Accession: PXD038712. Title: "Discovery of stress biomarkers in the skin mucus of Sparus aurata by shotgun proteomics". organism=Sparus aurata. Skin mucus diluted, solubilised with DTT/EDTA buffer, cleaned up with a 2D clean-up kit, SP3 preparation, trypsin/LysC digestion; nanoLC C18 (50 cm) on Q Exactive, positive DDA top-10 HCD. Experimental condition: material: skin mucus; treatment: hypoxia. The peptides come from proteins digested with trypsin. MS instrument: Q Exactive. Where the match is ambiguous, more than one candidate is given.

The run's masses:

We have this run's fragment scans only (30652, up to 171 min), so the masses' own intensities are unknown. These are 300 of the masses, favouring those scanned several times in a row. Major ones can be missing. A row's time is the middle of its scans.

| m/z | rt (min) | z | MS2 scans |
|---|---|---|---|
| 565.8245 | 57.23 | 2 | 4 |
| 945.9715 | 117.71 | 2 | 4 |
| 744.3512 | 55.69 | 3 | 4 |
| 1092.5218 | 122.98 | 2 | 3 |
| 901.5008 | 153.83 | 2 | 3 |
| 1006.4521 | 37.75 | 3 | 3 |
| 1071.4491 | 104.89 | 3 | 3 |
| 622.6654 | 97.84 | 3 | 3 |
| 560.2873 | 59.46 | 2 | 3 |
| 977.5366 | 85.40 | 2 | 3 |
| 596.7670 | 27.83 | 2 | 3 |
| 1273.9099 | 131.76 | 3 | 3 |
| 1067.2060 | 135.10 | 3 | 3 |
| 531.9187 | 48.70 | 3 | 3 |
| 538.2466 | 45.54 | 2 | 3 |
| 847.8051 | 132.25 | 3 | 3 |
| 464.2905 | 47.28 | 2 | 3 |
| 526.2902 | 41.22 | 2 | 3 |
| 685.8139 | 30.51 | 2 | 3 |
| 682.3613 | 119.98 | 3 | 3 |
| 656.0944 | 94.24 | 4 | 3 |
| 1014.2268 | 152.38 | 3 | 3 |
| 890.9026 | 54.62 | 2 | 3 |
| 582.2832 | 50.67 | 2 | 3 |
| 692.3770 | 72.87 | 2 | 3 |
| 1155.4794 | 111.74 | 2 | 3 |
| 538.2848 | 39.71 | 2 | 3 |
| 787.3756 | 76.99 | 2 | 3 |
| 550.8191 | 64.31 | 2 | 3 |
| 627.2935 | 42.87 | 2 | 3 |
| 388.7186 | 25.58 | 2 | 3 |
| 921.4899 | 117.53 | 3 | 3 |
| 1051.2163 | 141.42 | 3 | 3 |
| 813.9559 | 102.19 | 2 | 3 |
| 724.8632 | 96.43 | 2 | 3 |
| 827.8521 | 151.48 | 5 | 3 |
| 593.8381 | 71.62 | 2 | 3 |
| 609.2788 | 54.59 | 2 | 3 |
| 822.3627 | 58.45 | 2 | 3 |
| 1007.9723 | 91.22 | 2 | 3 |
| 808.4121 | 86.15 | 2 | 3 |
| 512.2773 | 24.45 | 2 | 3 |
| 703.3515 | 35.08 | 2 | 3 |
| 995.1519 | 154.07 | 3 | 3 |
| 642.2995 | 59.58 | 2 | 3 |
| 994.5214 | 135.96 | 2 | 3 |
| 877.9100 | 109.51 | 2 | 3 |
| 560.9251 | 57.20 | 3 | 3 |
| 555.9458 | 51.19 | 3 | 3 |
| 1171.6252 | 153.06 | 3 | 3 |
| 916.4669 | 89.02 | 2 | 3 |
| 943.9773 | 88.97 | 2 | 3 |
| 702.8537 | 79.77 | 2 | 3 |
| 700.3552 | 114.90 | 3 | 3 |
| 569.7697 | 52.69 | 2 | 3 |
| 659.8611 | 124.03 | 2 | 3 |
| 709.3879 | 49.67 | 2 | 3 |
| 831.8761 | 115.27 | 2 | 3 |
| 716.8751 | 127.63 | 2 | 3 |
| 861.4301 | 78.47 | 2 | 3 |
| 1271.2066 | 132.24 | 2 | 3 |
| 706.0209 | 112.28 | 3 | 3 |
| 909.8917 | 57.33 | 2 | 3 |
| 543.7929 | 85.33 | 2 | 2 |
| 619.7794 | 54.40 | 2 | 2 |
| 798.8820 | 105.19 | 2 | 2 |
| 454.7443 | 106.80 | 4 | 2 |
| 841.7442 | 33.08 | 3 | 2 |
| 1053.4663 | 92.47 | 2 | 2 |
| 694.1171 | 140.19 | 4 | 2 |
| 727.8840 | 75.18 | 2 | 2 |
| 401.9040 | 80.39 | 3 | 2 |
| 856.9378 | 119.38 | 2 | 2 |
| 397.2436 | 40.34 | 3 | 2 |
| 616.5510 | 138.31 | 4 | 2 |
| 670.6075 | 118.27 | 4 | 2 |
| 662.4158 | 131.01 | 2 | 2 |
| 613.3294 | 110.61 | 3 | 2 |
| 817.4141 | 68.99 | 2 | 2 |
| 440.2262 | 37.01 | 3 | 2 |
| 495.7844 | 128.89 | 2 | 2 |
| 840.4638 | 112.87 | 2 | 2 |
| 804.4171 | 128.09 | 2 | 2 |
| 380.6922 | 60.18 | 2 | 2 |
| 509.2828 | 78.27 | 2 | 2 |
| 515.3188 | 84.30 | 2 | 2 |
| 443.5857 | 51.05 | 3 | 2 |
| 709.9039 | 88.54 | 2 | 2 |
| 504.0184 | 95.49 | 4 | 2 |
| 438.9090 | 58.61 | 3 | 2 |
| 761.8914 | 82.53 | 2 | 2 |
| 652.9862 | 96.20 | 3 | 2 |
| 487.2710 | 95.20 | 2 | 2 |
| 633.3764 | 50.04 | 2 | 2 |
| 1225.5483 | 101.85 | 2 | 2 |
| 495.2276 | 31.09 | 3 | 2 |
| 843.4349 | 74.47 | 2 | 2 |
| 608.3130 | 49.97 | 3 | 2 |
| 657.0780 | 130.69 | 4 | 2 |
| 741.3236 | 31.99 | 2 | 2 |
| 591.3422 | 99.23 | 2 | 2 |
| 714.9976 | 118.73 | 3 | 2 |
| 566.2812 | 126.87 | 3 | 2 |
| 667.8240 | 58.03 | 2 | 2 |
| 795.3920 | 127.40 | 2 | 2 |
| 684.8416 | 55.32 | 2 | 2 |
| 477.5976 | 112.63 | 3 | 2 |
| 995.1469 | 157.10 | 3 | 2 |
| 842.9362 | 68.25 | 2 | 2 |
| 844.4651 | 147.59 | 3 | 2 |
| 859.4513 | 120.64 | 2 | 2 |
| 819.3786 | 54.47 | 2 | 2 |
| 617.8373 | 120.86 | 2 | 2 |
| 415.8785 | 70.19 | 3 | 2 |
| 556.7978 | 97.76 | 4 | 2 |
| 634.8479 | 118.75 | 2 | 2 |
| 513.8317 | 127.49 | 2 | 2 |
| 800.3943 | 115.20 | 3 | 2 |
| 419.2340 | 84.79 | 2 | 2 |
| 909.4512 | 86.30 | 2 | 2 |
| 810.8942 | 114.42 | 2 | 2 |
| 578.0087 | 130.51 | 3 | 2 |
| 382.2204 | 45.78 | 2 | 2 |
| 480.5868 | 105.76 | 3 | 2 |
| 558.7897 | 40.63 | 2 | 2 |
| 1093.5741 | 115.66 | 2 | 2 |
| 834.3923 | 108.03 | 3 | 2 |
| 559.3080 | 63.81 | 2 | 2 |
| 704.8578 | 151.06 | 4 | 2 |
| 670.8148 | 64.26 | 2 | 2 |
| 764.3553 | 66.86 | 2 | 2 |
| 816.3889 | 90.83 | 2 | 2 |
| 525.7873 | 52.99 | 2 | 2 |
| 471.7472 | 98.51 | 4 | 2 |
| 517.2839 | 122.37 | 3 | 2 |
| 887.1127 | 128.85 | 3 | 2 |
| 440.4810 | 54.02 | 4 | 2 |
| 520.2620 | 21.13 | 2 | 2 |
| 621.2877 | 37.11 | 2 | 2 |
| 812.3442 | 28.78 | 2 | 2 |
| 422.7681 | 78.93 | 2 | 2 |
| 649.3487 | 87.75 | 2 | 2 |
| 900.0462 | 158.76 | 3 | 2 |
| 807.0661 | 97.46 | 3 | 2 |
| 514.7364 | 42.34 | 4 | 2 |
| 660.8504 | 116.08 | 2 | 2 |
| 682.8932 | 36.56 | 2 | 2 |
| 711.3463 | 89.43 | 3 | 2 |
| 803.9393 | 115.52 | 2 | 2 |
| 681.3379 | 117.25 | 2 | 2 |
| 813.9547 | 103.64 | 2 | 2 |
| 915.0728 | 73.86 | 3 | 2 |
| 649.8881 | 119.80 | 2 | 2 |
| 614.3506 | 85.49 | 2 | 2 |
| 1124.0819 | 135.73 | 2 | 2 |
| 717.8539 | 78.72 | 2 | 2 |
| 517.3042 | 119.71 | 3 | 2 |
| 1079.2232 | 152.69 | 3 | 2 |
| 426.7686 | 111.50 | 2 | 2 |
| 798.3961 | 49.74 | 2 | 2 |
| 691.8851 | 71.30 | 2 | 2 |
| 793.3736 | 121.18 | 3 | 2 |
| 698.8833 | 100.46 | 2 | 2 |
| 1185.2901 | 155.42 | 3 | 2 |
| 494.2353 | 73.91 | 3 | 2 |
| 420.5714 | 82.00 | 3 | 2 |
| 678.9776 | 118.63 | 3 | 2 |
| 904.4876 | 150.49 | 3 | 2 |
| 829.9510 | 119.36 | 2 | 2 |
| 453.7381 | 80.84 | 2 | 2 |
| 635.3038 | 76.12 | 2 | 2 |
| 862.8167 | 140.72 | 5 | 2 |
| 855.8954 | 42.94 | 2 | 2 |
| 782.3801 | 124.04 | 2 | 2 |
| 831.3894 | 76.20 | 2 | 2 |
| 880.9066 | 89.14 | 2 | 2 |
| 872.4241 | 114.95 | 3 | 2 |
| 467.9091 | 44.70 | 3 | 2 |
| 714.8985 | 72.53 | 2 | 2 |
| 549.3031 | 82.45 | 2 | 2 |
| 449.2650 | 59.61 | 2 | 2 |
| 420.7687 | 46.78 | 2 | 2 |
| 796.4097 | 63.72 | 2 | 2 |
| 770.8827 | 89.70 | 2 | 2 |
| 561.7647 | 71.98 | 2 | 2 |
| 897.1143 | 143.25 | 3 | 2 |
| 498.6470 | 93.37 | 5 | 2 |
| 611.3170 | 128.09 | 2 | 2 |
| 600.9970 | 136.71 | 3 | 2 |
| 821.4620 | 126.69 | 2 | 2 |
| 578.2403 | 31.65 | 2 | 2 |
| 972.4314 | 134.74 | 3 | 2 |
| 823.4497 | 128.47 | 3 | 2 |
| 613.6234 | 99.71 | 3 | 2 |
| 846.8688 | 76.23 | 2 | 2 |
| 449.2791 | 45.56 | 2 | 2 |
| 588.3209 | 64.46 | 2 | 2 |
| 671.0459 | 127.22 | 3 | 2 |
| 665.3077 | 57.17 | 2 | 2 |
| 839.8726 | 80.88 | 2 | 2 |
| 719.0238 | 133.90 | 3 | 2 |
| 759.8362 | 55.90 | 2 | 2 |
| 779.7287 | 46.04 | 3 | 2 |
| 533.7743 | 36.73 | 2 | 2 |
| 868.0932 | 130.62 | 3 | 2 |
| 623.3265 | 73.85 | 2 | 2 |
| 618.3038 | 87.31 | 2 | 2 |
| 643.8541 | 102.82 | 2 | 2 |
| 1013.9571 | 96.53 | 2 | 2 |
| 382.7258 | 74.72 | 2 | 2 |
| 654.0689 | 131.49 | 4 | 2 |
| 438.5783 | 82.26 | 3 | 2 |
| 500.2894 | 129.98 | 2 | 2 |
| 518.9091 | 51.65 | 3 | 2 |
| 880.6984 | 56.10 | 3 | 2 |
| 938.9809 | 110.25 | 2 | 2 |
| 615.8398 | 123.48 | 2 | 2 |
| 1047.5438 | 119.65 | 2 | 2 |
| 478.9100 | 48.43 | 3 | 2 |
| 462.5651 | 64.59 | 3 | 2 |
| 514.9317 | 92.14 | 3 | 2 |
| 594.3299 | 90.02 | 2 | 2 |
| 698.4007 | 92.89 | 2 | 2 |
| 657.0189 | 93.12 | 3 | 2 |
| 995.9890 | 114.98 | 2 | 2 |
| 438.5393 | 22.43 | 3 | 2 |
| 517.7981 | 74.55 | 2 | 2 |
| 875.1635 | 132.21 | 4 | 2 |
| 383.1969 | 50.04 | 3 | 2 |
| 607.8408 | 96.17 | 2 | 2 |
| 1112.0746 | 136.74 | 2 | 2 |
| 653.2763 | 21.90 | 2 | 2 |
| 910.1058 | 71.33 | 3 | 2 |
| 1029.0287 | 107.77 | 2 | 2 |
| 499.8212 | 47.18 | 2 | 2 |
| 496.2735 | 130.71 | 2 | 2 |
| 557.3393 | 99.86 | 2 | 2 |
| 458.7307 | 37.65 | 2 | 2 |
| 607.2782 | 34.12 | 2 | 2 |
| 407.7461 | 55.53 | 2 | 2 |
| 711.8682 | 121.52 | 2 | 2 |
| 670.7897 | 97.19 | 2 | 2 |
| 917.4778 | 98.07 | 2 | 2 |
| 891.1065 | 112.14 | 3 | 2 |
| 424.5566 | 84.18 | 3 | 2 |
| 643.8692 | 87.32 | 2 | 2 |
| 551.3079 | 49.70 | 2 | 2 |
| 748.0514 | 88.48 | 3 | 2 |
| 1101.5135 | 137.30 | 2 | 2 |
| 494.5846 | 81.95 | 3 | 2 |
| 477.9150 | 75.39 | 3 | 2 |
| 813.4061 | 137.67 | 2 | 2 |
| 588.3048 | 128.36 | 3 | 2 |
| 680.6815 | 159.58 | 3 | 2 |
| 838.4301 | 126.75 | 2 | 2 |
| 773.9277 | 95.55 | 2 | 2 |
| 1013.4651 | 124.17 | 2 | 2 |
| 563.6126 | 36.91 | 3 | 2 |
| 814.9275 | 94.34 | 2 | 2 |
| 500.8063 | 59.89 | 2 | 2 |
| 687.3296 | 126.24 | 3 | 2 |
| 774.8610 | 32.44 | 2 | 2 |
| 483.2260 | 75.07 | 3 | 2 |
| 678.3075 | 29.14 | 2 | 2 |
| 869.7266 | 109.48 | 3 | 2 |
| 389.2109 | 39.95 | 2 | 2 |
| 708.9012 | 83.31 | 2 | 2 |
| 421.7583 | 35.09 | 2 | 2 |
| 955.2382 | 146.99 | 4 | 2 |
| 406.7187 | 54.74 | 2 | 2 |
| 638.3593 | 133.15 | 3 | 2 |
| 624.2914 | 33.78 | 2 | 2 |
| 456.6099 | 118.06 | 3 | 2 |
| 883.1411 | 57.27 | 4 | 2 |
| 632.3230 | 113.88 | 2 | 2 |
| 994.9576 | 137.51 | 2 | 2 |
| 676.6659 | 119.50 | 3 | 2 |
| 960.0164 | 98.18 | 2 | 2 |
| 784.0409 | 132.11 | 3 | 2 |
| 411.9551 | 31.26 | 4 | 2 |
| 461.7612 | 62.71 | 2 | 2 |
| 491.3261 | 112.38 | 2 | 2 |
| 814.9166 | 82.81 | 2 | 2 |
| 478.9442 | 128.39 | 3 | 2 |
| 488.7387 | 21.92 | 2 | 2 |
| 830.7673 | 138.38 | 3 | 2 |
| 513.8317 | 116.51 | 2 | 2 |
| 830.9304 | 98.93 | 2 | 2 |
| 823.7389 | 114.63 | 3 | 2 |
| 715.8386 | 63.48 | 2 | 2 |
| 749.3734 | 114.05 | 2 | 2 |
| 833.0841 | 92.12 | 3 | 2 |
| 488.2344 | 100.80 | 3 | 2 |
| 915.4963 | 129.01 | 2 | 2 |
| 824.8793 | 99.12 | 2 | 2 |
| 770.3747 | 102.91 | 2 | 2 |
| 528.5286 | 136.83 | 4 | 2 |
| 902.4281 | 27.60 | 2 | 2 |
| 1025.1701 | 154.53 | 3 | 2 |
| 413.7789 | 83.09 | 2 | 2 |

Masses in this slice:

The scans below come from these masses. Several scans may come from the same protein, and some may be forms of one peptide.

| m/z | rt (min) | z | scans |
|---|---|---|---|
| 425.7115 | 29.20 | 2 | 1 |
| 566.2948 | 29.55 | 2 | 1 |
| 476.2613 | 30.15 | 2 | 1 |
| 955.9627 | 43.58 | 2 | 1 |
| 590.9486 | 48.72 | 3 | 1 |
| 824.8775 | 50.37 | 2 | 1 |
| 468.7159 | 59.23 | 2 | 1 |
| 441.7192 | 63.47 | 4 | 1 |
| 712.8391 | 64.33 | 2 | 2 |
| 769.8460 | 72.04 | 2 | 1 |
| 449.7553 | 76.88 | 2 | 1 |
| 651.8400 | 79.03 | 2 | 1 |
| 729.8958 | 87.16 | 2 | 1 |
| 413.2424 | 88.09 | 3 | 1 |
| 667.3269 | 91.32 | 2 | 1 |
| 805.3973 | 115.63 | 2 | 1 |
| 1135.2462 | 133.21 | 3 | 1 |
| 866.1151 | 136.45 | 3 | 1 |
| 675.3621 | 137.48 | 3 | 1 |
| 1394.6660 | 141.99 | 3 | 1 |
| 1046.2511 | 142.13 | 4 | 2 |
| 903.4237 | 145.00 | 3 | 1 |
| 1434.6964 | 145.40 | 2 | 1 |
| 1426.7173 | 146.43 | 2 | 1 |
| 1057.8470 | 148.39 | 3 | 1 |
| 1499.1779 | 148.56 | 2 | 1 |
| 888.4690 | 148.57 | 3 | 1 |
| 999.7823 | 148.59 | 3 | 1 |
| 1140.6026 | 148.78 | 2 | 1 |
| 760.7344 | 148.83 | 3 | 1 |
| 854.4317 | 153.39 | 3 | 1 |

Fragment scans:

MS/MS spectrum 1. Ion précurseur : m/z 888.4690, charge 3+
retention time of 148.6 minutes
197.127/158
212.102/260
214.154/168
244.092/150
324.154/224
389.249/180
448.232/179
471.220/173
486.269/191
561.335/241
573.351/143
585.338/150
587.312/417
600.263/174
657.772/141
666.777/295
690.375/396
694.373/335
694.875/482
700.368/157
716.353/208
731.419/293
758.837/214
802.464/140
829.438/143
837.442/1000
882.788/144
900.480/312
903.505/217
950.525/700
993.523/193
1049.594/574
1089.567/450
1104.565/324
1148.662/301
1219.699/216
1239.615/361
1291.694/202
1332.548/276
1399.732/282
Likeliest peptide: QLFSPLHALNFGVGGDATQHVLWR 0.60
Source protein: Platelet-activating factor acetylhydrolase IB subunit alpha1 (PAFAH1B3, A0A671WH66), if the peptide is right
Peak assignments: 214.154 -> a2+, 573.351 -> y4+, 882.788 -> precursor-NH3+++, 993.523 -> y8-NH3+, 1104.565 -> b10-NH3+, 1239.615 -> y11+
Looks chimeric with: KVGDDAEDQTASDLAVVLFETATLR [z=3] - 389.249 -> y3+, 561.335 -> y5+, 690.375 -> y6+, 837.442 -> y7+, 950.525 -> y8+, 1049.594 -> y9+, 1148.662 -> y10+, 1219.699 -> y11+, 1332.548 -> b13+

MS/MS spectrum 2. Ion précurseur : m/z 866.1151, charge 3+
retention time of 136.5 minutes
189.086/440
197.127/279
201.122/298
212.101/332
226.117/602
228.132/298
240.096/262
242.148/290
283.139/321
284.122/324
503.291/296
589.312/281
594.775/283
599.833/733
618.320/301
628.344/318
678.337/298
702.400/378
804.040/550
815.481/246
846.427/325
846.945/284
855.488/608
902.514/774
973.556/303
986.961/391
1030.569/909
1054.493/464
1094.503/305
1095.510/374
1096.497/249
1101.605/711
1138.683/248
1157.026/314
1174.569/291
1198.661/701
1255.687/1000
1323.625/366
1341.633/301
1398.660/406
Likeliest peptide: STSTPNVHMVSTVGPAGASIIEEALK 0.90
Source protein: non-specific serine/threonine protein kinase (ARAF, A0A671UW21)
Peak assignments: 189.086 -> b2+, 201.122 -> internal TV, 212.101 -> internal PN, 226.117 -> internal GPA, 283.139 -> internal GPAG, 589.312 -> y5+, 599.833 -> y12++, 628.344 -> y13++, 678.337 -> internal PNVHMV, 702.400 -> y6+, 815.481 -> y7+, 902.514 -> y8+, 973.556 -> y9+, 1030.569 -> y10+, 1054.493 -> b10+, 1101.605 -> y11+, 1198.661 -> y12+, 1255.687 -> y13+, 1323.625 -> b13-H2O+, 1341.633 -> b13+, 1398.660 -> b14+

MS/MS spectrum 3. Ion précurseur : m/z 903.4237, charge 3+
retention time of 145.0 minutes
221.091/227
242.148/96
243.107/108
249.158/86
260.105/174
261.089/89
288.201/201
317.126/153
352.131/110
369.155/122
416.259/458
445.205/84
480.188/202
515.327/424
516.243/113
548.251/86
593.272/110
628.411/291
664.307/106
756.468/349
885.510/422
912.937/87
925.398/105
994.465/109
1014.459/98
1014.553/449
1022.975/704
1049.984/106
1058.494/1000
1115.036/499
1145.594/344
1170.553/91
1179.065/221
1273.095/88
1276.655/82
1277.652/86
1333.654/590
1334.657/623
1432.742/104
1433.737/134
Likeliest peptide: unidentified

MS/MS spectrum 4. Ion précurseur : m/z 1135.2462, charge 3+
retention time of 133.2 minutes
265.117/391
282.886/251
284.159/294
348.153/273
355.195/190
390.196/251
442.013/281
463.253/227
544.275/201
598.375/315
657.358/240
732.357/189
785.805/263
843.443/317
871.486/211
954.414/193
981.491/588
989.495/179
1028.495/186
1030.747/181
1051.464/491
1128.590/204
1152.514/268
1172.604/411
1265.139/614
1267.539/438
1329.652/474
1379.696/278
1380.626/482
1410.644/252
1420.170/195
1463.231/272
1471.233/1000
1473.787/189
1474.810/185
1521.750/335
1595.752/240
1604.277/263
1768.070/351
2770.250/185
Likeliest peptide: VVYTPSVEGESTELNLPDTATSVTLSDLRPGR 0.90
Source protein: Fibronectin (FN1, A0A671V8G0)
Peak assignments: 284.159 -> internal PSV, 463.253 -> b4+, 598.375 -> y5+, 843.443 -> y16++, 1128.590 -> y21++, 1265.139 -> y24++, 1329.652 -> y25++, 1471.233 -> y28++, 1473.787 -> y14+, 1521.750 -> y29++

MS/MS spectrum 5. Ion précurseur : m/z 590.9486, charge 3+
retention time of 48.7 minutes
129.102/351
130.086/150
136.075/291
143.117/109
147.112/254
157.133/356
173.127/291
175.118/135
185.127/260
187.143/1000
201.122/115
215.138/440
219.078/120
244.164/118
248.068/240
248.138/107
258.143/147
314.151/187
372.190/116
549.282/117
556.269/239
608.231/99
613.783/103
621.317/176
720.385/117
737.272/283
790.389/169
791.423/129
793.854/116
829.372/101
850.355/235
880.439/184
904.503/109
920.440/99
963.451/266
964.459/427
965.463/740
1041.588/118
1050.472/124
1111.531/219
Likeliest peptide: IASC[+57.0215]IDPSHGLTDEQK 0.90
Source protein: Isobutyryl-CoA dehydrogenase, mitochondrial (ACAD8, A0A671WP00)
Peak assignments: 129.102 -> y1-H2O+, 130.086 -> y1-NH3+, 147.112 -> y1+, 157.133 -> a2+, 185.127 -> b2+, 244.164 -> a3+, 258.143 -> y2-NH3+, 556.269 -> y10++, 613.783 -> y11++, 790.389 -> y7+, 793.854 -> y14++, 829.372 -> y15++, 1111.531 -> y10+

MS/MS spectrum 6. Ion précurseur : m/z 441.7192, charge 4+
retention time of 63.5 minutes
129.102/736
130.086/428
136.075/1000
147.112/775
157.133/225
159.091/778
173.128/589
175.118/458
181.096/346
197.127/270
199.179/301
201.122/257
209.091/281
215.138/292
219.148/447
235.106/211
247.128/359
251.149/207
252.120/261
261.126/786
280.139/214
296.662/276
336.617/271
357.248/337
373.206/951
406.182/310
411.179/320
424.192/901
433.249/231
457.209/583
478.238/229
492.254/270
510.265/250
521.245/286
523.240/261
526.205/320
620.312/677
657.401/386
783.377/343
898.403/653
Likeliest peptide: AAHGSPVVFDC[+57.0215]IHPEK 0.99
Source protein: a variant or close relative of Copine-3 (CPNE1, A0A671YCU1)
Peak assignments: 129.102 -> y1-H2O+, 130.086 -> y1-NH3+, 147.112 -> y1+, 197.127 -> internal PV, 251.149 -> internal IH, 252.120 -> b6-H2O++, 261.126 -> b6++, 280.139 -> b3+, 373.206 -> y3+, 406.182 -> b5-H2O+, 411.179 -> internal C[+57.0215]IH, 424.192 -> b5+, 492.254 -> y4-H2O+, 510.265 -> y4+, 521.245 -> b6+, 523.240 -> y8++, 526.205 -> internal DC[+57.0215]IH, 620.312 -> b7+, 783.377 -> y6+, 898.403 -> y7+

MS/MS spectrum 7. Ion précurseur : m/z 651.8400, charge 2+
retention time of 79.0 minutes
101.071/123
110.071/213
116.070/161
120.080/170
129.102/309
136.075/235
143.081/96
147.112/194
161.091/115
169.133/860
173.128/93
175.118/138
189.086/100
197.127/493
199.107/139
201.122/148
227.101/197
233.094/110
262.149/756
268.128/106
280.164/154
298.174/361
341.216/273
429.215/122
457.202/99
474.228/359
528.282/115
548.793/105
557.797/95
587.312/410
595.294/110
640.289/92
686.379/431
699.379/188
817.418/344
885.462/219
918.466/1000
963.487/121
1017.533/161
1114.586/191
Likeliest peptide: STPVTMVLPDSR 0.99
Source protein: 116 kDa U5 small nuclear ribonucleoprotein component (EFTUD2, A0A671W2B2)
Peak assignments: 161.091 -> a2+, 169.133 -> internal PV-CO, 173.128 -> internal VT-CO, 175.118 -> y1+, 189.086 -> b2+, 197.127 -> internal PV, 199.107 -> internal TP, 201.122 -> internal VT, 233.094 -> internal TM, 262.149 -> y2+, 268.128 -> b3-H2O+, 280.164 -> internal TPV-H2O, 298.174 -> internal TPV, 429.215 -> internal PVTM, 457.202 -> y4-NH3+, 474.228 -> y4+, 528.282 -> internal PVTMV, 548.793 -> y10-H2O++, 557.797 -> y10++, 587.312 -> y5+, 686.379 -> y6+, 817.418 -> y7+, 918.466 -> y8+, 1017.533 -> y9+, 1114.586 -> y10+

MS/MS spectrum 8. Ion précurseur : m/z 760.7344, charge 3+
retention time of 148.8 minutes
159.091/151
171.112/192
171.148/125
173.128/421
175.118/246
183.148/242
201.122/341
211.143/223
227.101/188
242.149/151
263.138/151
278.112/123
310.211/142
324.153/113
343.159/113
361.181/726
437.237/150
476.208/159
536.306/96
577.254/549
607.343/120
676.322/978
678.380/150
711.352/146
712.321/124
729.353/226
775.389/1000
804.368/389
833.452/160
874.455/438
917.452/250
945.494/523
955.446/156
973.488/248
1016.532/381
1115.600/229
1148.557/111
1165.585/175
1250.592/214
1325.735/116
Likeliest peptide: SILDNWPEPIVAAVVVTDGER 0.99
Source protein: Malic enzyme (ME2, A0A671UBY2)
Peak assignments: 159.091 -> Imm-W, 171.112 -> internal VA, 173.128 -> a2+, 175.118 -> y1+, 183.148 -> internal PI-CO, 201.122 -> b2+, 211.143 -> internal PI, 227.101 -> internal PE, 242.149 -> internal VAA, 310.211 -> internal PIV, 324.153 -> internal PEP, 343.159 -> internal LDN, 361.181 -> y3+, 437.237 -> internal PEPI, 476.208 -> y4+, 536.306 -> internal PEPIV, 577.254 -> y5+, 607.343 -> internal PEPIVA, 676.322 -> y6+, 712.321 -> b6-NH3+, 729.353 -> b6+, 775.389 -> y7+, 874.455 -> y8+, 945.494 -> y9+, 955.446 -> b8+, 1016.532 -> y10+, 1115.600 -> y11+, 1148.557 -> b10-NH3+, 1165.585 -> b10+, 1325.735 -> y13+
Looks chimeric with: RFFPYYVYNIIGGLDEEGK [z=3] - 711.352 -> b5+, 804.368 -> y8+, 917.452 -> y9+, 973.488 -> b7+, 1250.592 -> b9+

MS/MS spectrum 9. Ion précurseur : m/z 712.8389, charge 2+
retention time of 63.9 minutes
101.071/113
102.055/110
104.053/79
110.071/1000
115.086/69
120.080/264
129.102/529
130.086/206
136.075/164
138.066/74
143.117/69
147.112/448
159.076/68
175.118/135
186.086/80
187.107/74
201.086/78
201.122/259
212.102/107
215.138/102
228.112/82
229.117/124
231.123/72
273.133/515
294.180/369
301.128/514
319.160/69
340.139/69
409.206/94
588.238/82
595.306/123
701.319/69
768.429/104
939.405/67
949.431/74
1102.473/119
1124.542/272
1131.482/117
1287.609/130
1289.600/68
Likeliest peptide: HYSAELESVDFK 0.99
Source protein: Serpin B6 (LOC115569722, A0A671Z2S3)
Peak assignments: 102.055 -> Imm-E, 110.071 -> Imm-H, 120.080 -> Imm-F, 129.102 -> y1-H2O+, 130.086 -> y1-NH3+, 136.075 -> Imm-Y, 147.112 -> y1+, 159.076 -> internal SA, 187.107 -> internal SV, 201.086 -> internal AE, 273.133 -> a2+, 294.180 -> y2+, 301.128 -> b2+, 409.206 -> y3+, 588.238 -> b5+, 595.306 -> y5+, 701.319 -> b6+, 1124.542 -> y10+, 1131.482 -> b10+, 1287.609 -> y11+

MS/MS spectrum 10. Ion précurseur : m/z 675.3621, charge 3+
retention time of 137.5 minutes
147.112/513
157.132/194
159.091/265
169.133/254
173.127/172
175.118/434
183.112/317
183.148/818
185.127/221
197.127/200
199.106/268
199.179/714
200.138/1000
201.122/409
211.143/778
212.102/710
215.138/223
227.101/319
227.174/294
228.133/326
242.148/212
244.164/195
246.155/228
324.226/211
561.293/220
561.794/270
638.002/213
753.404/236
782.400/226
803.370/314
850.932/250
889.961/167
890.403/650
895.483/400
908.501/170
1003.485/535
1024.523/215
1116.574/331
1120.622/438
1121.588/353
Likeliest peptide: LPLLQDDIILSGHSFEAR 0.90
Source protein: Methylcrotonoyl-CoA carboxylase subunit alpha, mitochondrial (MCCC1, A0A671UIY4)
Peak assignments: 175.118 -> y1+, 183.148 -> a2+, 211.143 -> b2+, 246.155 -> y2+, 324.226 -> b3+, 803.370 -> y7+, 850.932 -> y15++, 889.961 -> b16++, 890.403 -> y8+, 908.501 -> b8+, 1003.485 -> y9+, 1116.574 -> y10+

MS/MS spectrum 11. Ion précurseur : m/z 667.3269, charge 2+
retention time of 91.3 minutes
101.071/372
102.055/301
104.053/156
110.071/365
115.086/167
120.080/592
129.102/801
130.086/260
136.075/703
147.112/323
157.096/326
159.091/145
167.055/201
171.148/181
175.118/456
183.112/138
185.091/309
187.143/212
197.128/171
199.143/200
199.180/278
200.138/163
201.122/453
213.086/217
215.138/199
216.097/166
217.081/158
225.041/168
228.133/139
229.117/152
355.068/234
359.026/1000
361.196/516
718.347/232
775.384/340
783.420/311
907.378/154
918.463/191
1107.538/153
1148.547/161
Likeliest peptide: SPTETVLEDWR as its M+1 isotope 0.99
Source protein: Myeloid differentiation primary response protein MyD88 (MYD88, A0A671XSP9)
Peak assignments: 102.055 -> Imm-E, 157.096 -> a2+, 159.091 -> Imm-W, 175.118 -> y1+, 185.091 -> b2+, 361.196 -> y2+, 718.347 -> y5+, 918.463 -> y7+, 1148.547 -> y9+

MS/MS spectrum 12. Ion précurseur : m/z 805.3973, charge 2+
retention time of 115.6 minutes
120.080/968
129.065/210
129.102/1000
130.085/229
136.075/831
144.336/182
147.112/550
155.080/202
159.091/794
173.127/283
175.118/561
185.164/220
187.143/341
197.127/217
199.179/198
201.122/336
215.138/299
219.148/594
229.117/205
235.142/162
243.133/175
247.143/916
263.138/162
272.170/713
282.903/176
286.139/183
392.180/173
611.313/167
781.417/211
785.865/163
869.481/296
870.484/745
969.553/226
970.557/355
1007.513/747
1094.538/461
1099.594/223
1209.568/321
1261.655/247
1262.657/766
Likeliest peptide: ITWDSPEGIVSSYR 0.99
Source protein: Fibronectin (FN1, A0A671V8G0)
Peak assignments: 136.075 -> Imm-Y, 159.091 -> Imm-W, 175.118 -> y1+, 187.143 -> a2+, 197.127 -> b2-H2O+, 215.138 -> b2+, 611.313 -> y5+, 781.417 -> y7+, 1007.513 -> y9+, 1094.538 -> y10+, 1209.568 -> y11+

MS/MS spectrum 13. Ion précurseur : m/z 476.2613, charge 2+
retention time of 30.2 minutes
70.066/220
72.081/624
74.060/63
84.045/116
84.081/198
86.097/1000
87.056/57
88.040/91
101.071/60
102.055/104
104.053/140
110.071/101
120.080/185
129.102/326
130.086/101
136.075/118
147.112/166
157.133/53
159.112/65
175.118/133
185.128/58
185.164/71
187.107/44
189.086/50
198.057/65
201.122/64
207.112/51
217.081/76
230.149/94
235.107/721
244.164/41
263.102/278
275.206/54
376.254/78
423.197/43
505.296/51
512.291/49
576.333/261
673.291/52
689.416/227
Likeliest peptide: DFLAETKK 0.99
Source protein: Serpin B6 (LOC115569722, A0A671Z2S3)
Peak assignments: 74.060 -> Imm-T, 84.045 -> Imm-E-H2O, 84.081 -> Imm-K-NH3, 86.097 -> Imm-L/I, 88.040 -> a1+, 102.055 -> Imm-E, 120.080 -> Imm-F, 129.102 -> y1-H2O+, 130.086 -> y1-NH3+, 147.112 -> y1+, 157.133 -> internal LA-CO, 185.128 -> internal LA, 230.149 -> internal TK, 235.107 -> a2+, 263.102 -> b2+, 275.206 -> y2+, 376.254 -> y3+, 505.296 -> y4+, 576.333 -> y5+, 689.416 -> y6+

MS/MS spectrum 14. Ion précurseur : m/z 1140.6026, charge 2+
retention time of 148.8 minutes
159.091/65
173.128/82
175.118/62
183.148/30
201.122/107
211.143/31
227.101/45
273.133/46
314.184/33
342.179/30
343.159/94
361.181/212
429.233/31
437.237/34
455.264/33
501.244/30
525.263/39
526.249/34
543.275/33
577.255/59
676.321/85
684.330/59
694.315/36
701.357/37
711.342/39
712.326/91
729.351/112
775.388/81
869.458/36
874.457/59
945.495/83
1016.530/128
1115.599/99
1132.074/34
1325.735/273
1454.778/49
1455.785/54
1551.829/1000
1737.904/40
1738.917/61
The same neutral mass as scan 8, in a different charge state and at about the same time. Recurring here: scan 8's y5+, y6+, y7+, y8+, y9+, y10+, y11+ and y13+.
Likeliest peptide: SILDNWPEPIVAAVVVTDGER 0.99
Source protein: Malic enzyme (ME2, A0A671UBY2)
Peak assignments: 159.091 -> Imm-W, 173.128 -> a2+, 175.118 -> y1+, 183.148 -> internal PI-CO, 201.122 -> b2+, 211.143 -> internal PI, 227.101 -> internal PE, 343.159 -> internal LDN, 361.181 -> y3+, 429.233 -> b4+, 437.237 -> internal PEPI, 525.263 -> b5-H2O+, 526.249 -> b5-NH3+, 543.275 -> b5+, 577.255 -> y5+, 676.321 -> y6+, 701.357 -> a6+, 711.342 -> b6-H2O+, 712.326 -> b6-NH3+, 729.351 -> b6+, 775.388 -> y7+, 869.458 -> y16++, 874.457 -> y8+, 945.495 -> y9+, 1016.530 -> y10+, 1115.599 -> y11+, 1132.074 -> precursor-NH3++, 1325.735 -> y13+, 1454.778 -> y14+, 1455.785 -> y14+ iso1, 1551.829 -> y15+, 1737.904 -> y16+, 1738.917 -> y16+ iso1

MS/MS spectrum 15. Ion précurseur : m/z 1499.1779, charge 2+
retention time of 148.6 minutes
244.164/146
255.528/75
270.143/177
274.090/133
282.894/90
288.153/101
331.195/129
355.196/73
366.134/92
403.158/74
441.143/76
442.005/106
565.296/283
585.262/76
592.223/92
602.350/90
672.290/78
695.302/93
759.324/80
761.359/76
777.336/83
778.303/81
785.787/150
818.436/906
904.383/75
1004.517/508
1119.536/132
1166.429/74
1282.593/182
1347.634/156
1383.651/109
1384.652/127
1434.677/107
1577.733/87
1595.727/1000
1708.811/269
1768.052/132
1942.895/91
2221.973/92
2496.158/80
Likeliest peptide: STVWDTSYDSFLPDTYDWPGVSFSPK 0.99
Source protein: Malic enzyme (ME2, A0A671UBY2)
Peak assignments: 244.164 -> y2+, 270.143 -> b3-H2O+, 288.153 -> b3+, 331.195 -> y3+, 403.158 -> internal WDT, 565.296 -> y5+, 592.223 -> internal PDTYD, 672.290 -> b6-H2O+, 759.324 -> b7-H2O+, 777.336 -> b7+, 778.303 -> internal PDTYDW, 818.436 -> y8+, 1004.517 -> y9+, 1119.536 -> y10+, 1282.593 -> y11+, 1383.651 -> y12+, 1384.652 -> y12+ iso1, 1577.733 -> y14-H2O+, 1595.727 -> y14+, 1708.811 -> y15+, 1942.895 -> y17+

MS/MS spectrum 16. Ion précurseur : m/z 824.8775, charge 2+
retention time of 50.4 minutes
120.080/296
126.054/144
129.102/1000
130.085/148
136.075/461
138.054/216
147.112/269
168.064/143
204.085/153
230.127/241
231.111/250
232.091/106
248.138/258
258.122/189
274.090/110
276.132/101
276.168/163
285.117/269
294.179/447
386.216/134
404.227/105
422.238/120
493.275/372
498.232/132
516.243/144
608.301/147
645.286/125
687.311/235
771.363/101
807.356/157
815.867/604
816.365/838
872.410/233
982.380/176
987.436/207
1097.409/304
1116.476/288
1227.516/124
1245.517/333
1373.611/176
Likeliest peptide: QFKEEDTYDAQFK 0.99
Source protein: Serpin B6 (LOC115569722, A0A671Z2S3)
Peak assignments: 120.080 -> Imm-F, 129.102 -> y1-H2O+, 130.085 -> y1-NH3+, 136.075 -> Imm-Y, 147.112 -> y1+, 248.138 -> a2+, 258.122 -> b2-H2O+, 276.132 -> b2+, 276.168 -> y2-H2O+, 294.179 -> y2+, 386.216 -> b3-H2O+, 404.227 -> b3+, 422.238 -> y3+, 493.275 -> y4+, 516.243 -> b4-NH3+, 608.301 -> y5+, 645.286 -> b5-NH3+, 687.311 -> y11++, 771.363 -> y6+, 815.867 -> precursor-H2O++, 816.365 -> precursor-NH3++, 872.410 -> y7+, 987.436 -> y8+, 1116.476 -> y9+, 1227.516 -> b10+, 1245.517 -> y10+, 1373.611 -> y11+

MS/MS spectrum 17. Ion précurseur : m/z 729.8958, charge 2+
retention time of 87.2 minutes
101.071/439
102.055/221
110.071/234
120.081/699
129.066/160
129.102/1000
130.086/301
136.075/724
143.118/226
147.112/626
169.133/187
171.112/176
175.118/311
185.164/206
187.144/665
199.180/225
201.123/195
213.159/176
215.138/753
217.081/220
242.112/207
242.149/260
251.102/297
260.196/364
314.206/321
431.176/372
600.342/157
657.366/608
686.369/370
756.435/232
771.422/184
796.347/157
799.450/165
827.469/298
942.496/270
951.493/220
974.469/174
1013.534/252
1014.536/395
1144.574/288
Likeliest peptide: TLVMADAVGPSLQR as its M+1 isotope 0.99
Source protein: Proline, glutamate and leucine rich protein 1 (pelp1, A0A671XEJ1)
Peak assignments: 101.071 -> Imm-Q, 175.118 -> y1+, 187.144 -> a2+, 215.138 -> b2+, 242.112 -> internal GPS, 314.206 -> b3+, 600.342 -> y5+, 657.366 -> y6+, 756.435 -> y7+, 827.469 -> y8+, 942.496 -> y9+, 1013.534 -> y10+, 1014.536 -> y10+ iso1, 1144.574 -> y11+

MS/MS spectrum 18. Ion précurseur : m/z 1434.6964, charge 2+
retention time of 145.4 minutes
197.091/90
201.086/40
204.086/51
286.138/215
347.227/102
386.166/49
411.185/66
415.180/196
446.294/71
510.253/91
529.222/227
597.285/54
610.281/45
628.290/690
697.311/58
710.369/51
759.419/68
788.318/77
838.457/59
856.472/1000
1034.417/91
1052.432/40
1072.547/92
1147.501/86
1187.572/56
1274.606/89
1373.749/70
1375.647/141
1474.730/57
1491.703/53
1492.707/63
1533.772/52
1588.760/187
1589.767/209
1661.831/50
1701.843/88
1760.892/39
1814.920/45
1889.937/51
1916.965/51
Likeliest peptide: MM[+15.9949]EPVYLVEVQC[+57.0215]PASAVGGIYGVLNR 0.40 or M[+15.9949]MEPVYLVEVQC[+57.0215]PASAVGGIYGVLNR 0.15
These differ only in where the modification sits.
Source protein: Elongation factor 2 (EEF2, A0A671UK57), if the peptide is right
Peak assignments (top candidate): 1373.749 -> y14+, 1533.772 -> y15+, 1661.831 -> y16+, 1760.892 -> y17+, 1889.937 -> y18+

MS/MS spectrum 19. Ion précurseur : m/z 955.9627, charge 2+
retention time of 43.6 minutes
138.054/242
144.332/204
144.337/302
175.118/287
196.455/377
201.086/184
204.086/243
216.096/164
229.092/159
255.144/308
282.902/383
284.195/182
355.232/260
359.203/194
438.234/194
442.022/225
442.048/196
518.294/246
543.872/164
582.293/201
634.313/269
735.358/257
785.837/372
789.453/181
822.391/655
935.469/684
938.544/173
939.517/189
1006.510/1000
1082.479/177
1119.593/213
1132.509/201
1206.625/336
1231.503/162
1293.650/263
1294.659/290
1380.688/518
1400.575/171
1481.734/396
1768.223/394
Likeliest peptide: no confident match

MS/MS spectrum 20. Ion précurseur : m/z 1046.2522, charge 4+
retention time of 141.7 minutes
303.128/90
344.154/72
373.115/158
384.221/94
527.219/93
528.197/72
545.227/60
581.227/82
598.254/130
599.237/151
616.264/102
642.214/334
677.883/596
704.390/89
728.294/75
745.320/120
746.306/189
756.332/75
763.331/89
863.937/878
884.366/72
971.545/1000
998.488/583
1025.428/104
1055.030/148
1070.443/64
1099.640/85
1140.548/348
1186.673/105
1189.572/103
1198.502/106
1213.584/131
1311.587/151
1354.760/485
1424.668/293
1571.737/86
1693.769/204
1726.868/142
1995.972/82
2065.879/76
Likeliest peptide: SNTGGQAFPQC[+57.0215]VFDHWQILPGDPC[+57.0215]DPASKPGIVVTETR 0.90
Source protein: Elongation factor 2 (EEF2, A0A671UK57)
Peak assignments: 303.128 -> b3+, 344.154 -> internal TGGQ, 373.115 -> internal DPC[+57.0215], 384.221 -> internal PASK, 527.219 -> b6-H2O+, 528.197 -> b6-NH3+, 545.227 -> b6+, 598.254 -> b7-H2O+, 599.237 -> b7-NH3+, 616.264 -> b7+, 642.214 -> internal PGDPC[+57.0215]D, 677.883 -> y13++, 704.390 -> y6+, 745.320 -> b8-H2O+, 746.306 -> b8-NH3+, 763.331 -> b8+, 863.937 -> y16++, 971.545 -> y9+, 998.488 -> y19++, 1055.030 -> y20++, 1099.640 -> y10+, 1140.548 -> y30+++, 1186.673 -> y11+, 1189.572 -> y31+++, 1354.760 -> y13+, 1726.868 -> y16+, 1995.972 -> y19+

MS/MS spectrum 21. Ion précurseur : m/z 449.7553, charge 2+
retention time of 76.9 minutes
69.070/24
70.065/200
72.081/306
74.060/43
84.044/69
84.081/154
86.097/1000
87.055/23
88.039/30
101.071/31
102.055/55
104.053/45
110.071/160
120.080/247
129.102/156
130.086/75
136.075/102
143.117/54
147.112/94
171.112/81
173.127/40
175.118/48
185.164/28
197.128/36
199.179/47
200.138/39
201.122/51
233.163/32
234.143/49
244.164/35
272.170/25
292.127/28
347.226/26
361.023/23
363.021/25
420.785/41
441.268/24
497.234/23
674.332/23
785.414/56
Likeliest peptide: LGAYFLSK 0.99
Source protein: Proline, glutamate and leucine rich protein 1 (pelp1, A0A671XEJ1)
Peak assignments: 84.081 -> Imm-K-NH3, 86.097 -> Imm-L/I, 120.080 -> Imm-F, 129.102 -> y1-H2O+, 130.086 -> y1-NH3+, 136.075 -> Imm-Y, 143.117 -> a2+, 147.112 -> y1+, 171.112 -> b2+, 173.127 -> internal LS-CO, 201.122 -> internal LS, 234.143 -> y2+, 292.127 -> internal GAY, 347.226 -> y3+, 785.414 -> y7+

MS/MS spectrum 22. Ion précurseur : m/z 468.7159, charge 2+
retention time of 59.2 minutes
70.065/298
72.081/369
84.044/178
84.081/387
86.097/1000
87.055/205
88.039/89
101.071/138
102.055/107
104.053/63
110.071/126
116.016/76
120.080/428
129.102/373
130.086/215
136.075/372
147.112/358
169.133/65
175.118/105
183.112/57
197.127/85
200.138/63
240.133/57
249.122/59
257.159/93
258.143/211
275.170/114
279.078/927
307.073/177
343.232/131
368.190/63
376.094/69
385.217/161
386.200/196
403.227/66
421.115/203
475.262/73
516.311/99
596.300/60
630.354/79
Likeliest peptide: C[+39.9949]YNLQQK 0.75
Source protein: Protein S100-A1-like (LOC115566668, A0A671W834), if the peptide is right
Peak assignments: 84.044 -> Imm-Q-NH3, 84.081 -> Imm-K-NH3, 86.097 -> Imm-L/I, 87.055 -> Imm-N, 101.071 -> Imm-Q, 116.016 -> a1+, 129.102 -> y1-H2O+, 130.086 -> y1-NH3+, 136.075 -> Imm-Y, 147.112 -> y1+, 257.159 -> y2-H2O+, 258.143 -> y2-NH3+, 275.170 -> y2+, 279.078 -> a2+, 307.073 -> b2+, 385.217 -> y3-H2O+, 386.200 -> y3-NH3+, 403.227 -> y3+, 421.115 -> b3+, 516.311 -> y4+, 630.354 -> y5+

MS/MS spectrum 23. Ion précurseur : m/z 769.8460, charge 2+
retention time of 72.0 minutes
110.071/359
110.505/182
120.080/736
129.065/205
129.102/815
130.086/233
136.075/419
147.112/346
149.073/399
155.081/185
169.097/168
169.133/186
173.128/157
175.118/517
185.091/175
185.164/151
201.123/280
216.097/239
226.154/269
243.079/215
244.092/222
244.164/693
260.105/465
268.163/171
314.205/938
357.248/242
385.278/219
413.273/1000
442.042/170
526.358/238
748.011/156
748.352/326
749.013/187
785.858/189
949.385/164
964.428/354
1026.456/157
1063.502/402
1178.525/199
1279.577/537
Likeliest peptide: MQTDVTDEEMALR 0.99
Source protein: M-phase phosphoprotein 6 (mphosph6, A0A671TJ16)
Peak assignments: 175.118 -> y1+, 243.079 -> b2-NH3+, 260.105 -> b2+, 748.352 -> y6+, 964.428 -> y8+, 1063.502 -> y9+, 1178.525 -> y10+, 1279.577 -> y11+

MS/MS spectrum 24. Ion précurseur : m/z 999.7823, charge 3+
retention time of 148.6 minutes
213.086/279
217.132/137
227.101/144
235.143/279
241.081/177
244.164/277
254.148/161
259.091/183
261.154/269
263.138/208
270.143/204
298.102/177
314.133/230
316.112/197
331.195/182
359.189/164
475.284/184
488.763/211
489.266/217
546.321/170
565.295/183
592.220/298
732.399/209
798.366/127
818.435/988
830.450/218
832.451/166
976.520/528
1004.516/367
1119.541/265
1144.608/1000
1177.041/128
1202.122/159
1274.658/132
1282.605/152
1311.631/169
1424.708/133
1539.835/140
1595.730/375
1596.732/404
Same neutral mass as scan 15, in a different charge state and at about the same time. Recurring here: that scan's y2+, y3+, y5+, y8+, y9+, y10+, y11+ and y14+.
Likeliest peptide: STVWDTSYDSFLPDTYDWPGVSFSPK 0.90
Source protein: Malic enzyme (ME2, A0A671UBY2)
Peak assignments: 244.164 -> y2+, 254.148 -> internal PGV, 270.143 -> b3-H2O+, 314.133 -> internal PDT, 331.195 -> y3+, 565.295 -> y5+, 592.220 -> internal PDTYD, 798.366 -> y14++, 818.435 -> y8+, 1004.516 -> y9+, 1119.541 -> y10+, 1282.605 -> y11+, 1595.730 -> y14+, 1596.732 -> y14+ iso1

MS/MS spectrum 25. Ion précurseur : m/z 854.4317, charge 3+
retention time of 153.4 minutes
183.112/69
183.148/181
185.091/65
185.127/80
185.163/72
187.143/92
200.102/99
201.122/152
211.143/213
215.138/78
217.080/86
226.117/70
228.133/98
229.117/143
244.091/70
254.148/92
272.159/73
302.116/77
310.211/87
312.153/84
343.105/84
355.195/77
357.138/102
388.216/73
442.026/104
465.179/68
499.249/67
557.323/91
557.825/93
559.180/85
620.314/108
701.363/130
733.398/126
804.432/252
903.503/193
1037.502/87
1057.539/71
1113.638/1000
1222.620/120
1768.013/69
Likeliest peptide: [+42.0106]-ASC[+57.0215]SESQVDLDTIPLVALNMSLR 0.60
Source protein: Myeloid differentiation primary response protein MyD88 (MYD88, A0A671XSP9), if the peptide is right
Peak assignments: 310.211 -> internal PLV, 343.105 -> b3-H2O+, 557.323 -> y10++, 557.825 -> y10++ iso1, 559.180 -> b5-H2O+, 620.314 -> y5+, 733.398 -> y6+, 804.432 -> y7+, 903.503 -> y8+, 1113.638 -> y10+

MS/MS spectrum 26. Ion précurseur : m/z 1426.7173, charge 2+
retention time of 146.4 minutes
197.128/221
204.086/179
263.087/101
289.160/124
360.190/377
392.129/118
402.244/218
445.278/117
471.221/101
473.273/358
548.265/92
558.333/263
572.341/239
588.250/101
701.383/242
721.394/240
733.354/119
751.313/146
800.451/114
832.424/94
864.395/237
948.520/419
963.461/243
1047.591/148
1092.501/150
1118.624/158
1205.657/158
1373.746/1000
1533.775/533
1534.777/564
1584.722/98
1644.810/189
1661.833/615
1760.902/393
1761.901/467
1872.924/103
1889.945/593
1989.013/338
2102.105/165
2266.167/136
Likeliest peptide: MMEPVYLVEVQC[+57.0215]PASAVGGIYGVLNR 0.99
Source protein: Elongation factor 2 (EEF2, A0A671UK57)
Peak assignments: 197.128 -> internal PV, 263.087 -> b2+, 289.160 -> y2+, 360.190 -> internal PVY, 392.129 -> b3+, 402.244 -> y3+, 473.273 -> internal PVYL, 558.333 -> y5+, 572.341 -> internal PVYLV, 588.250 -> b5+, 701.383 -> internal PVYLVE, 721.394 -> y6+, 751.313 -> b6+, 864.395 -> b7+, 948.520 -> y9+, 963.461 -> b8+, 1047.591 -> y10+, 1092.501 -> b9+, 1118.624 -> y11+, 1205.657 -> y12+, 1373.746 -> y14+, 1533.775 -> y15+, 1534.777 -> y15+ iso1, 1644.810 -> y16-NH3+, 1661.833 -> y16+, 1760.902 -> y17+, 1761.901 -> y17+ iso1, 1872.924 -> y18-NH3+, 1889.945 -> y18+, 1989.013 -> y19+, 2102.105 -> y20+

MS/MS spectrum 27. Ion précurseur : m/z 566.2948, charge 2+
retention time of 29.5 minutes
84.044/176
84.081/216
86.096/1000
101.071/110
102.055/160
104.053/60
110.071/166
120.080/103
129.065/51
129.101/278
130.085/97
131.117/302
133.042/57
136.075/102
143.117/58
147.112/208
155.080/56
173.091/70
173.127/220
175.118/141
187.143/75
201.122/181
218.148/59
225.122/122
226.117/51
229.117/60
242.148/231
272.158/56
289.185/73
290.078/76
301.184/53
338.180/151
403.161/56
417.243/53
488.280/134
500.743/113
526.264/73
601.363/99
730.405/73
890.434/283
Likeliest peptide: LQC[+57.0215]EIAQAAK 0.99
Source protein: U4/U6 small nuclear ribonucleoprotein Prp3 (PRPF3, A0A671WNI9)
Peak assignments: 84.044 -> Imm-E-H2O, 84.081 -> Imm-K-NH3, 86.096 -> Imm-L/I, 101.071 -> Imm-Q, 102.055 -> Imm-E, 129.101 -> y1-H2O+, 130.085 -> y1-NH3+, 133.042 -> Imm-C(cam), 147.112 -> y1+, 201.122 -> y2-NH3+, 218.148 -> y2+, 225.122 -> b2-NH3+, 242.148 -> b2+, 272.158 -> y3-NH3+, 289.185 -> y3+, 290.078 -> internal C[+57.0215]E, 301.184 -> y6++, 403.161 -> internal C[+57.0215]EI, 417.243 -> y4+, 488.280 -> y5+, 500.743 -> y9-H2O++, 601.363 -> y6+, 730.405 -> y7+, 890.434 -> y8+

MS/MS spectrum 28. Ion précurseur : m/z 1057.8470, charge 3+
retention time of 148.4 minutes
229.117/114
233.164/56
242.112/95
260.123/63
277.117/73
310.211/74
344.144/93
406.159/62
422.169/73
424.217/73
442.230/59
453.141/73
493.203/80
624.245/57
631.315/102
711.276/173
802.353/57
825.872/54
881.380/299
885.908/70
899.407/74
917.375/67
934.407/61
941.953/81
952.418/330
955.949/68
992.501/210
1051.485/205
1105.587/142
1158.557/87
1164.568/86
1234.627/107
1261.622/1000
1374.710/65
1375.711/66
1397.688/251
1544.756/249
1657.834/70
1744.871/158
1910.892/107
Likeliest peptide: DLDTNKDDKLSFEEFLPLVAGLSMAC[+57.0215]DK 0.99
Source protein: Protein S100-A1-like (LOC115566668, A0A671W834)
Peak assignments: 229.117 -> b2+, 277.117 -> internal FE, 310.211 -> internal PLV, 344.144 -> b3+, 406.159 -> internal FEE, 422.169 -> y3+, 493.203 -> y4+, 624.245 -> y5+, 631.315 -> y12++, 711.276 -> y6+, 802.353 -> b7+, 825.872 -> b14++, 881.380 -> y8+, 899.407 -> b15++, 917.375 -> b8+, 934.407 -> y9-H2O+, 952.418 -> y9+, 955.949 -> b16++, 1051.485 -> y10+, 1158.557 -> b10+, 1164.568 -> y11+, 1261.622 -> y12+, 1374.710 -> y13+, 1375.711 -> y13+ iso1, 1910.892 -> b16+

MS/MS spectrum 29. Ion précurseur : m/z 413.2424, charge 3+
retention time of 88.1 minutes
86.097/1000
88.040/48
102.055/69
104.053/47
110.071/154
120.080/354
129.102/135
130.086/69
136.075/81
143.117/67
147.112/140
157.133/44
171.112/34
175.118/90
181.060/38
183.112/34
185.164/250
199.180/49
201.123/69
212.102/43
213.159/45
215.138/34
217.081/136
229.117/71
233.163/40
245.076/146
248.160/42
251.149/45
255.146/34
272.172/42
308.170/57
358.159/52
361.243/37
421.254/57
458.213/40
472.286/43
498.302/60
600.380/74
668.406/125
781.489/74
Likeliest peptide: VLDELGIHLTK 0.99
Source protein: 116 kDa U5 small nuclear ribonucleoprotein component (EFTUD2, A0A671W2B2)
Peak assignments: 86.097 -> Imm-L/I, 88.040 -> Imm-D, 102.055 -> Imm-E, 110.071 -> Imm-H, 129.102 -> y1-H2O+, 130.086 -> y1-NH3+, 143.117 -> internal LG-CO, 147.112 -> y1+, 171.112 -> internal LG, 185.164 -> a2+, 201.123 -> internal LD-CO, 213.159 -> b2+, 215.138 -> internal LT, 217.081 -> internal DE-CO, 229.117 -> internal LD, 245.076 -> internal DE, 248.160 -> y2+, 251.149 -> internal IH, 308.170 -> internal GIH, 358.159 -> internal LDE, 361.243 -> y3+, 421.254 -> internal LGIH, 498.302 -> y4+, 668.406 -> y6+, 781.489 -> y7+

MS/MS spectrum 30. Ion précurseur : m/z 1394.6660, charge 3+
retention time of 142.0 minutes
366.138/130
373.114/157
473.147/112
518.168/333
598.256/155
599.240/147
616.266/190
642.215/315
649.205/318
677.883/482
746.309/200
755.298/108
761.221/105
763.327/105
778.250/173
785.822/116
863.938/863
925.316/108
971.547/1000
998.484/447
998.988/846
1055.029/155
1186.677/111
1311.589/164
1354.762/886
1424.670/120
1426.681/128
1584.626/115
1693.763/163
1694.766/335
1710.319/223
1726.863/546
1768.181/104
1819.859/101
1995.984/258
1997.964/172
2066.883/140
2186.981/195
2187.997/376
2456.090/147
Same neutral mass as scan 20, in a different charge state and at about the same time. Recurring here: scan 20's y11+, y13+, y13++, y16+, y16++, y19+, y19++ and y20++.
Likeliest peptide: SNTGGQAFPQC[+57.0215]VFDHWQILPGDPC[+57.0215]DPASKPGIVVTETR 0.60
Source protein: Elongation factor 2 (EEF2, A0A671UK57), if the peptide is right
Peak assignments: 373.114 -> internal DPC[+57.0215], 598.256 -> b7-H2O+, 599.240 -> b7-NH3+, 616.266 -> b7+, 642.215 -> internal PGDPC[+57.0215]D, 677.883 -> y13++, 746.309 -> b8-NH3+, 763.327 -> b8+, 863.938 -> y16++, 971.547 -> y9+, 998.484 -> y19++, 998.988 -> y19++ iso1, 1055.029 -> y20++, 1186.677 -> y11+, 1354.762 -> y13+, 1710.319 -> y30++, 1726.863 -> y16+, 1995.984 -> y19+, 2186.981 -> b19+, 2187.997 -> b19+ iso1, 2456.090 -> b22+

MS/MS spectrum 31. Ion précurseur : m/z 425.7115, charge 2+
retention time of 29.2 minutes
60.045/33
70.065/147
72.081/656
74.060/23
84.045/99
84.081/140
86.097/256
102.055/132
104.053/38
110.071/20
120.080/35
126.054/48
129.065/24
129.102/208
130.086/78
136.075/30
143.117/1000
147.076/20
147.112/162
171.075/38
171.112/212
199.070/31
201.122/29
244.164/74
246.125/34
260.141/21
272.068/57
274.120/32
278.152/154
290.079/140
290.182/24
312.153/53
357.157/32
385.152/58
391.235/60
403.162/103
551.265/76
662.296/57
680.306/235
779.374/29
Likeliest peptide: AVEC[+57.0215]IMK 0.99
Source protein: Protein S100-A1-like (LOC115566668, A0A671W834)
Peak assignments: 72.081 -> Imm-V, 84.045 -> Imm-E-H2O, 84.081 -> Imm-K-NH3, 86.097 -> Imm-L/I, 102.055 -> Imm-E, 104.053 -> Imm-M, 129.102 -> y1-H2O+, 130.086 -> y1-NH3+, 143.117 -> a2+, 147.112 -> y1+, 171.112 -> b2+, 246.125 -> internal C[+57.0215]I-CO, 260.141 -> y2-H2O+, 272.068 -> internal EC[+57.0215]-H2O, 274.120 -> internal C[+57.0215]I, 278.152 -> y2+, 290.079 -> internal EC[+57.0215], 385.152 -> internal EC[+57.0215]I-H2O, 391.235 -> y3+, 403.162 -> internal EC[+57.0215]I, 551.265 -> y4+, 662.296 -> y5-H2O+, 680.306 -> y5+, 779.374 -> y6+

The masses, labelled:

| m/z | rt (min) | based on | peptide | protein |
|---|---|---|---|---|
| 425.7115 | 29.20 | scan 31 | AVEC[+57.0215]IMK | Protein S100-A1-like (A0A671W834) |
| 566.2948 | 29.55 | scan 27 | LQC[+57.0215]EIAQAAK | PRPF3 |
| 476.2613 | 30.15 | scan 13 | DFLAETKK | Serpin B6 (A0A671Z2S3) |
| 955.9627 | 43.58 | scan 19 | unknown | - |
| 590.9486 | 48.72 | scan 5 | IASC[+57.0215]IDPSHGLTDEQK | ACAD8 |
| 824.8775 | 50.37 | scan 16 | QFKEEDTYDAQFK | Serpin B6 (A0A671Z2S3) |
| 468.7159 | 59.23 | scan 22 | C[+39.9949]YNLQQK (uncertain) | Protein S100-A1-like (A0A671W834), if the peptide is right |
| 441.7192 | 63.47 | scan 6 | AAHGSPVVFDC[+57.0215]IHPEK | a variant or close relative of CPNE1 |
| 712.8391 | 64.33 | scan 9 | HYSAELESVDFK | Serpin B6 (A0A671Z2S3) |
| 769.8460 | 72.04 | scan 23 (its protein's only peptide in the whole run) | MQTDVTDEEMALR | mphosph6 (rests on one peptide) |
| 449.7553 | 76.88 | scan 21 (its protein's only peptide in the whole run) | LGAYFLSK | pelp1 (rests on one peptide) |
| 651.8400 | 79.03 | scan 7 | STPVTMVLPDSR | EFTUD2 |
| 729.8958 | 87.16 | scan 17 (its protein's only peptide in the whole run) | TLVMADAVGPSLQR as its M+1 isotope | pelp1 (rests on one peptide) |
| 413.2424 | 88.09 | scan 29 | VLDELGIHLTK | EFTUD2 |
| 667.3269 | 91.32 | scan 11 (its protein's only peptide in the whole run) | SPTETVLEDWR as its M+1 isotope | MYD88 (rests on one peptide) |
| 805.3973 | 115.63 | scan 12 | ITWDSPEGIVSSYR | FN1 |
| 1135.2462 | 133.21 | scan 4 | VVYTPSVEGESTELNLPDTATSVTLSDLRPGR | FN1 |
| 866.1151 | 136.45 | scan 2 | STSTPNVHMVSTVGPAGASIIEEALK | ARAF |
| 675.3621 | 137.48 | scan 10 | LPLLQDDIILSGHSFEAR | MCCC1 |
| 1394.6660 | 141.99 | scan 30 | SNTGGQAFPQC[+57.0215]VFDHWQILPGDPC[+57.0215]DPASKPGIVVTETR (uncertain) | EEF2, if the peptide is right |
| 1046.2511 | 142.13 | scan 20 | SNTGGQAFPQC[+57.0215]VFDHWQILPGDPC[+57.0215]DPASKPGIVVTETR | EEF2 |
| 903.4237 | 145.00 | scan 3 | unknown | - |
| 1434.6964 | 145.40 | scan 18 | MM[+15.9949]EPVYLVEVQC[+57.0215]PASAVGGIYGVLNR (only a guess) | EEF2, if the peptide is right |
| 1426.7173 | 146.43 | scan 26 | MMEPVYLVEVQC[+57.0215]PASAVGGIYGVLNR | EEF2 |
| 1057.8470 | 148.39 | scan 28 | DLDTNKDDKLSFEEFLPLVAGLSMAC[+57.0215]DK | Protein S100-A1-like (A0A671W834) |
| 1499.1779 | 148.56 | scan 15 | STVWDTSYDSFLPDTYDWPGVSFSPK | ME2 |
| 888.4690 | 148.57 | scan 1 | QLFSPLHALNFGVGGDATQHVLWR (uncertain) | PAFAH1B3, if the peptide is right |
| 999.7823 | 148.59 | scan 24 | STVWDTSYDSFLPDTYDWPGVSFSPK | ME2 |
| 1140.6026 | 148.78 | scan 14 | SILDNWPEPIVAAVVVTDGER | ME2 |
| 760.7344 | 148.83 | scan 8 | SILDNWPEPIVAAVVVTDGER | ME2 |
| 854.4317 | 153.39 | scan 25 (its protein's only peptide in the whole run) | [+42.0106]-ASC[+57.0215]SESQVDLDTIPLVALNMSLR (uncertain) | MYD88, if the peptide is right (rests on one peptide) |

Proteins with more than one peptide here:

- Scans 4 and 12: 2 peptides of Fibronectin (FN1, A0A671V8G0). These scans cover residues 839-870 and 1740-1753 of its 2504 residues.
- Scans 7 and 29: 2 peptides of 116 kDa U5 small nuclear ribonucleoprotein component (EFTUD2, A0A671W2B2). These scans cover residues 182-193 and 394-404 of its 971 residues.
- Scans 8, 14, 15 and 24: 2 peptides of Malic enzyme (ME2, A0A671UBY2). These scans cover residues 148-168 and 557-582 of its 584 residues.
- Scans 9, 13 and 16: 3 peptides of Serpin B6 (LOC115569722, A0A671Z2S3). These scans cover residues 167-186 and 238-250 of its 446 residues.
- Scans 17 and 21: 2 peptides of Proline, glutamate and leucine rich protein 1 (pelp1, A0A671XEJ1). These scans cover residues 181-188 and 464-477 of its 1273 residues.
- Scans 20 and 26: 2 peptides of Elongation factor 2 (EEF2, A0A671UK57). These scans cover residues 742-767 and 804-841 of its 860 residues. Scans 18 and 30 may belong here too.
- Scans 28 and 31: 2 peptides of Protein S100-A1-like (LOC115566668, A0A671W834). These scans cover residues 124-158 of its 169 residues. Scan 22 may belong here too.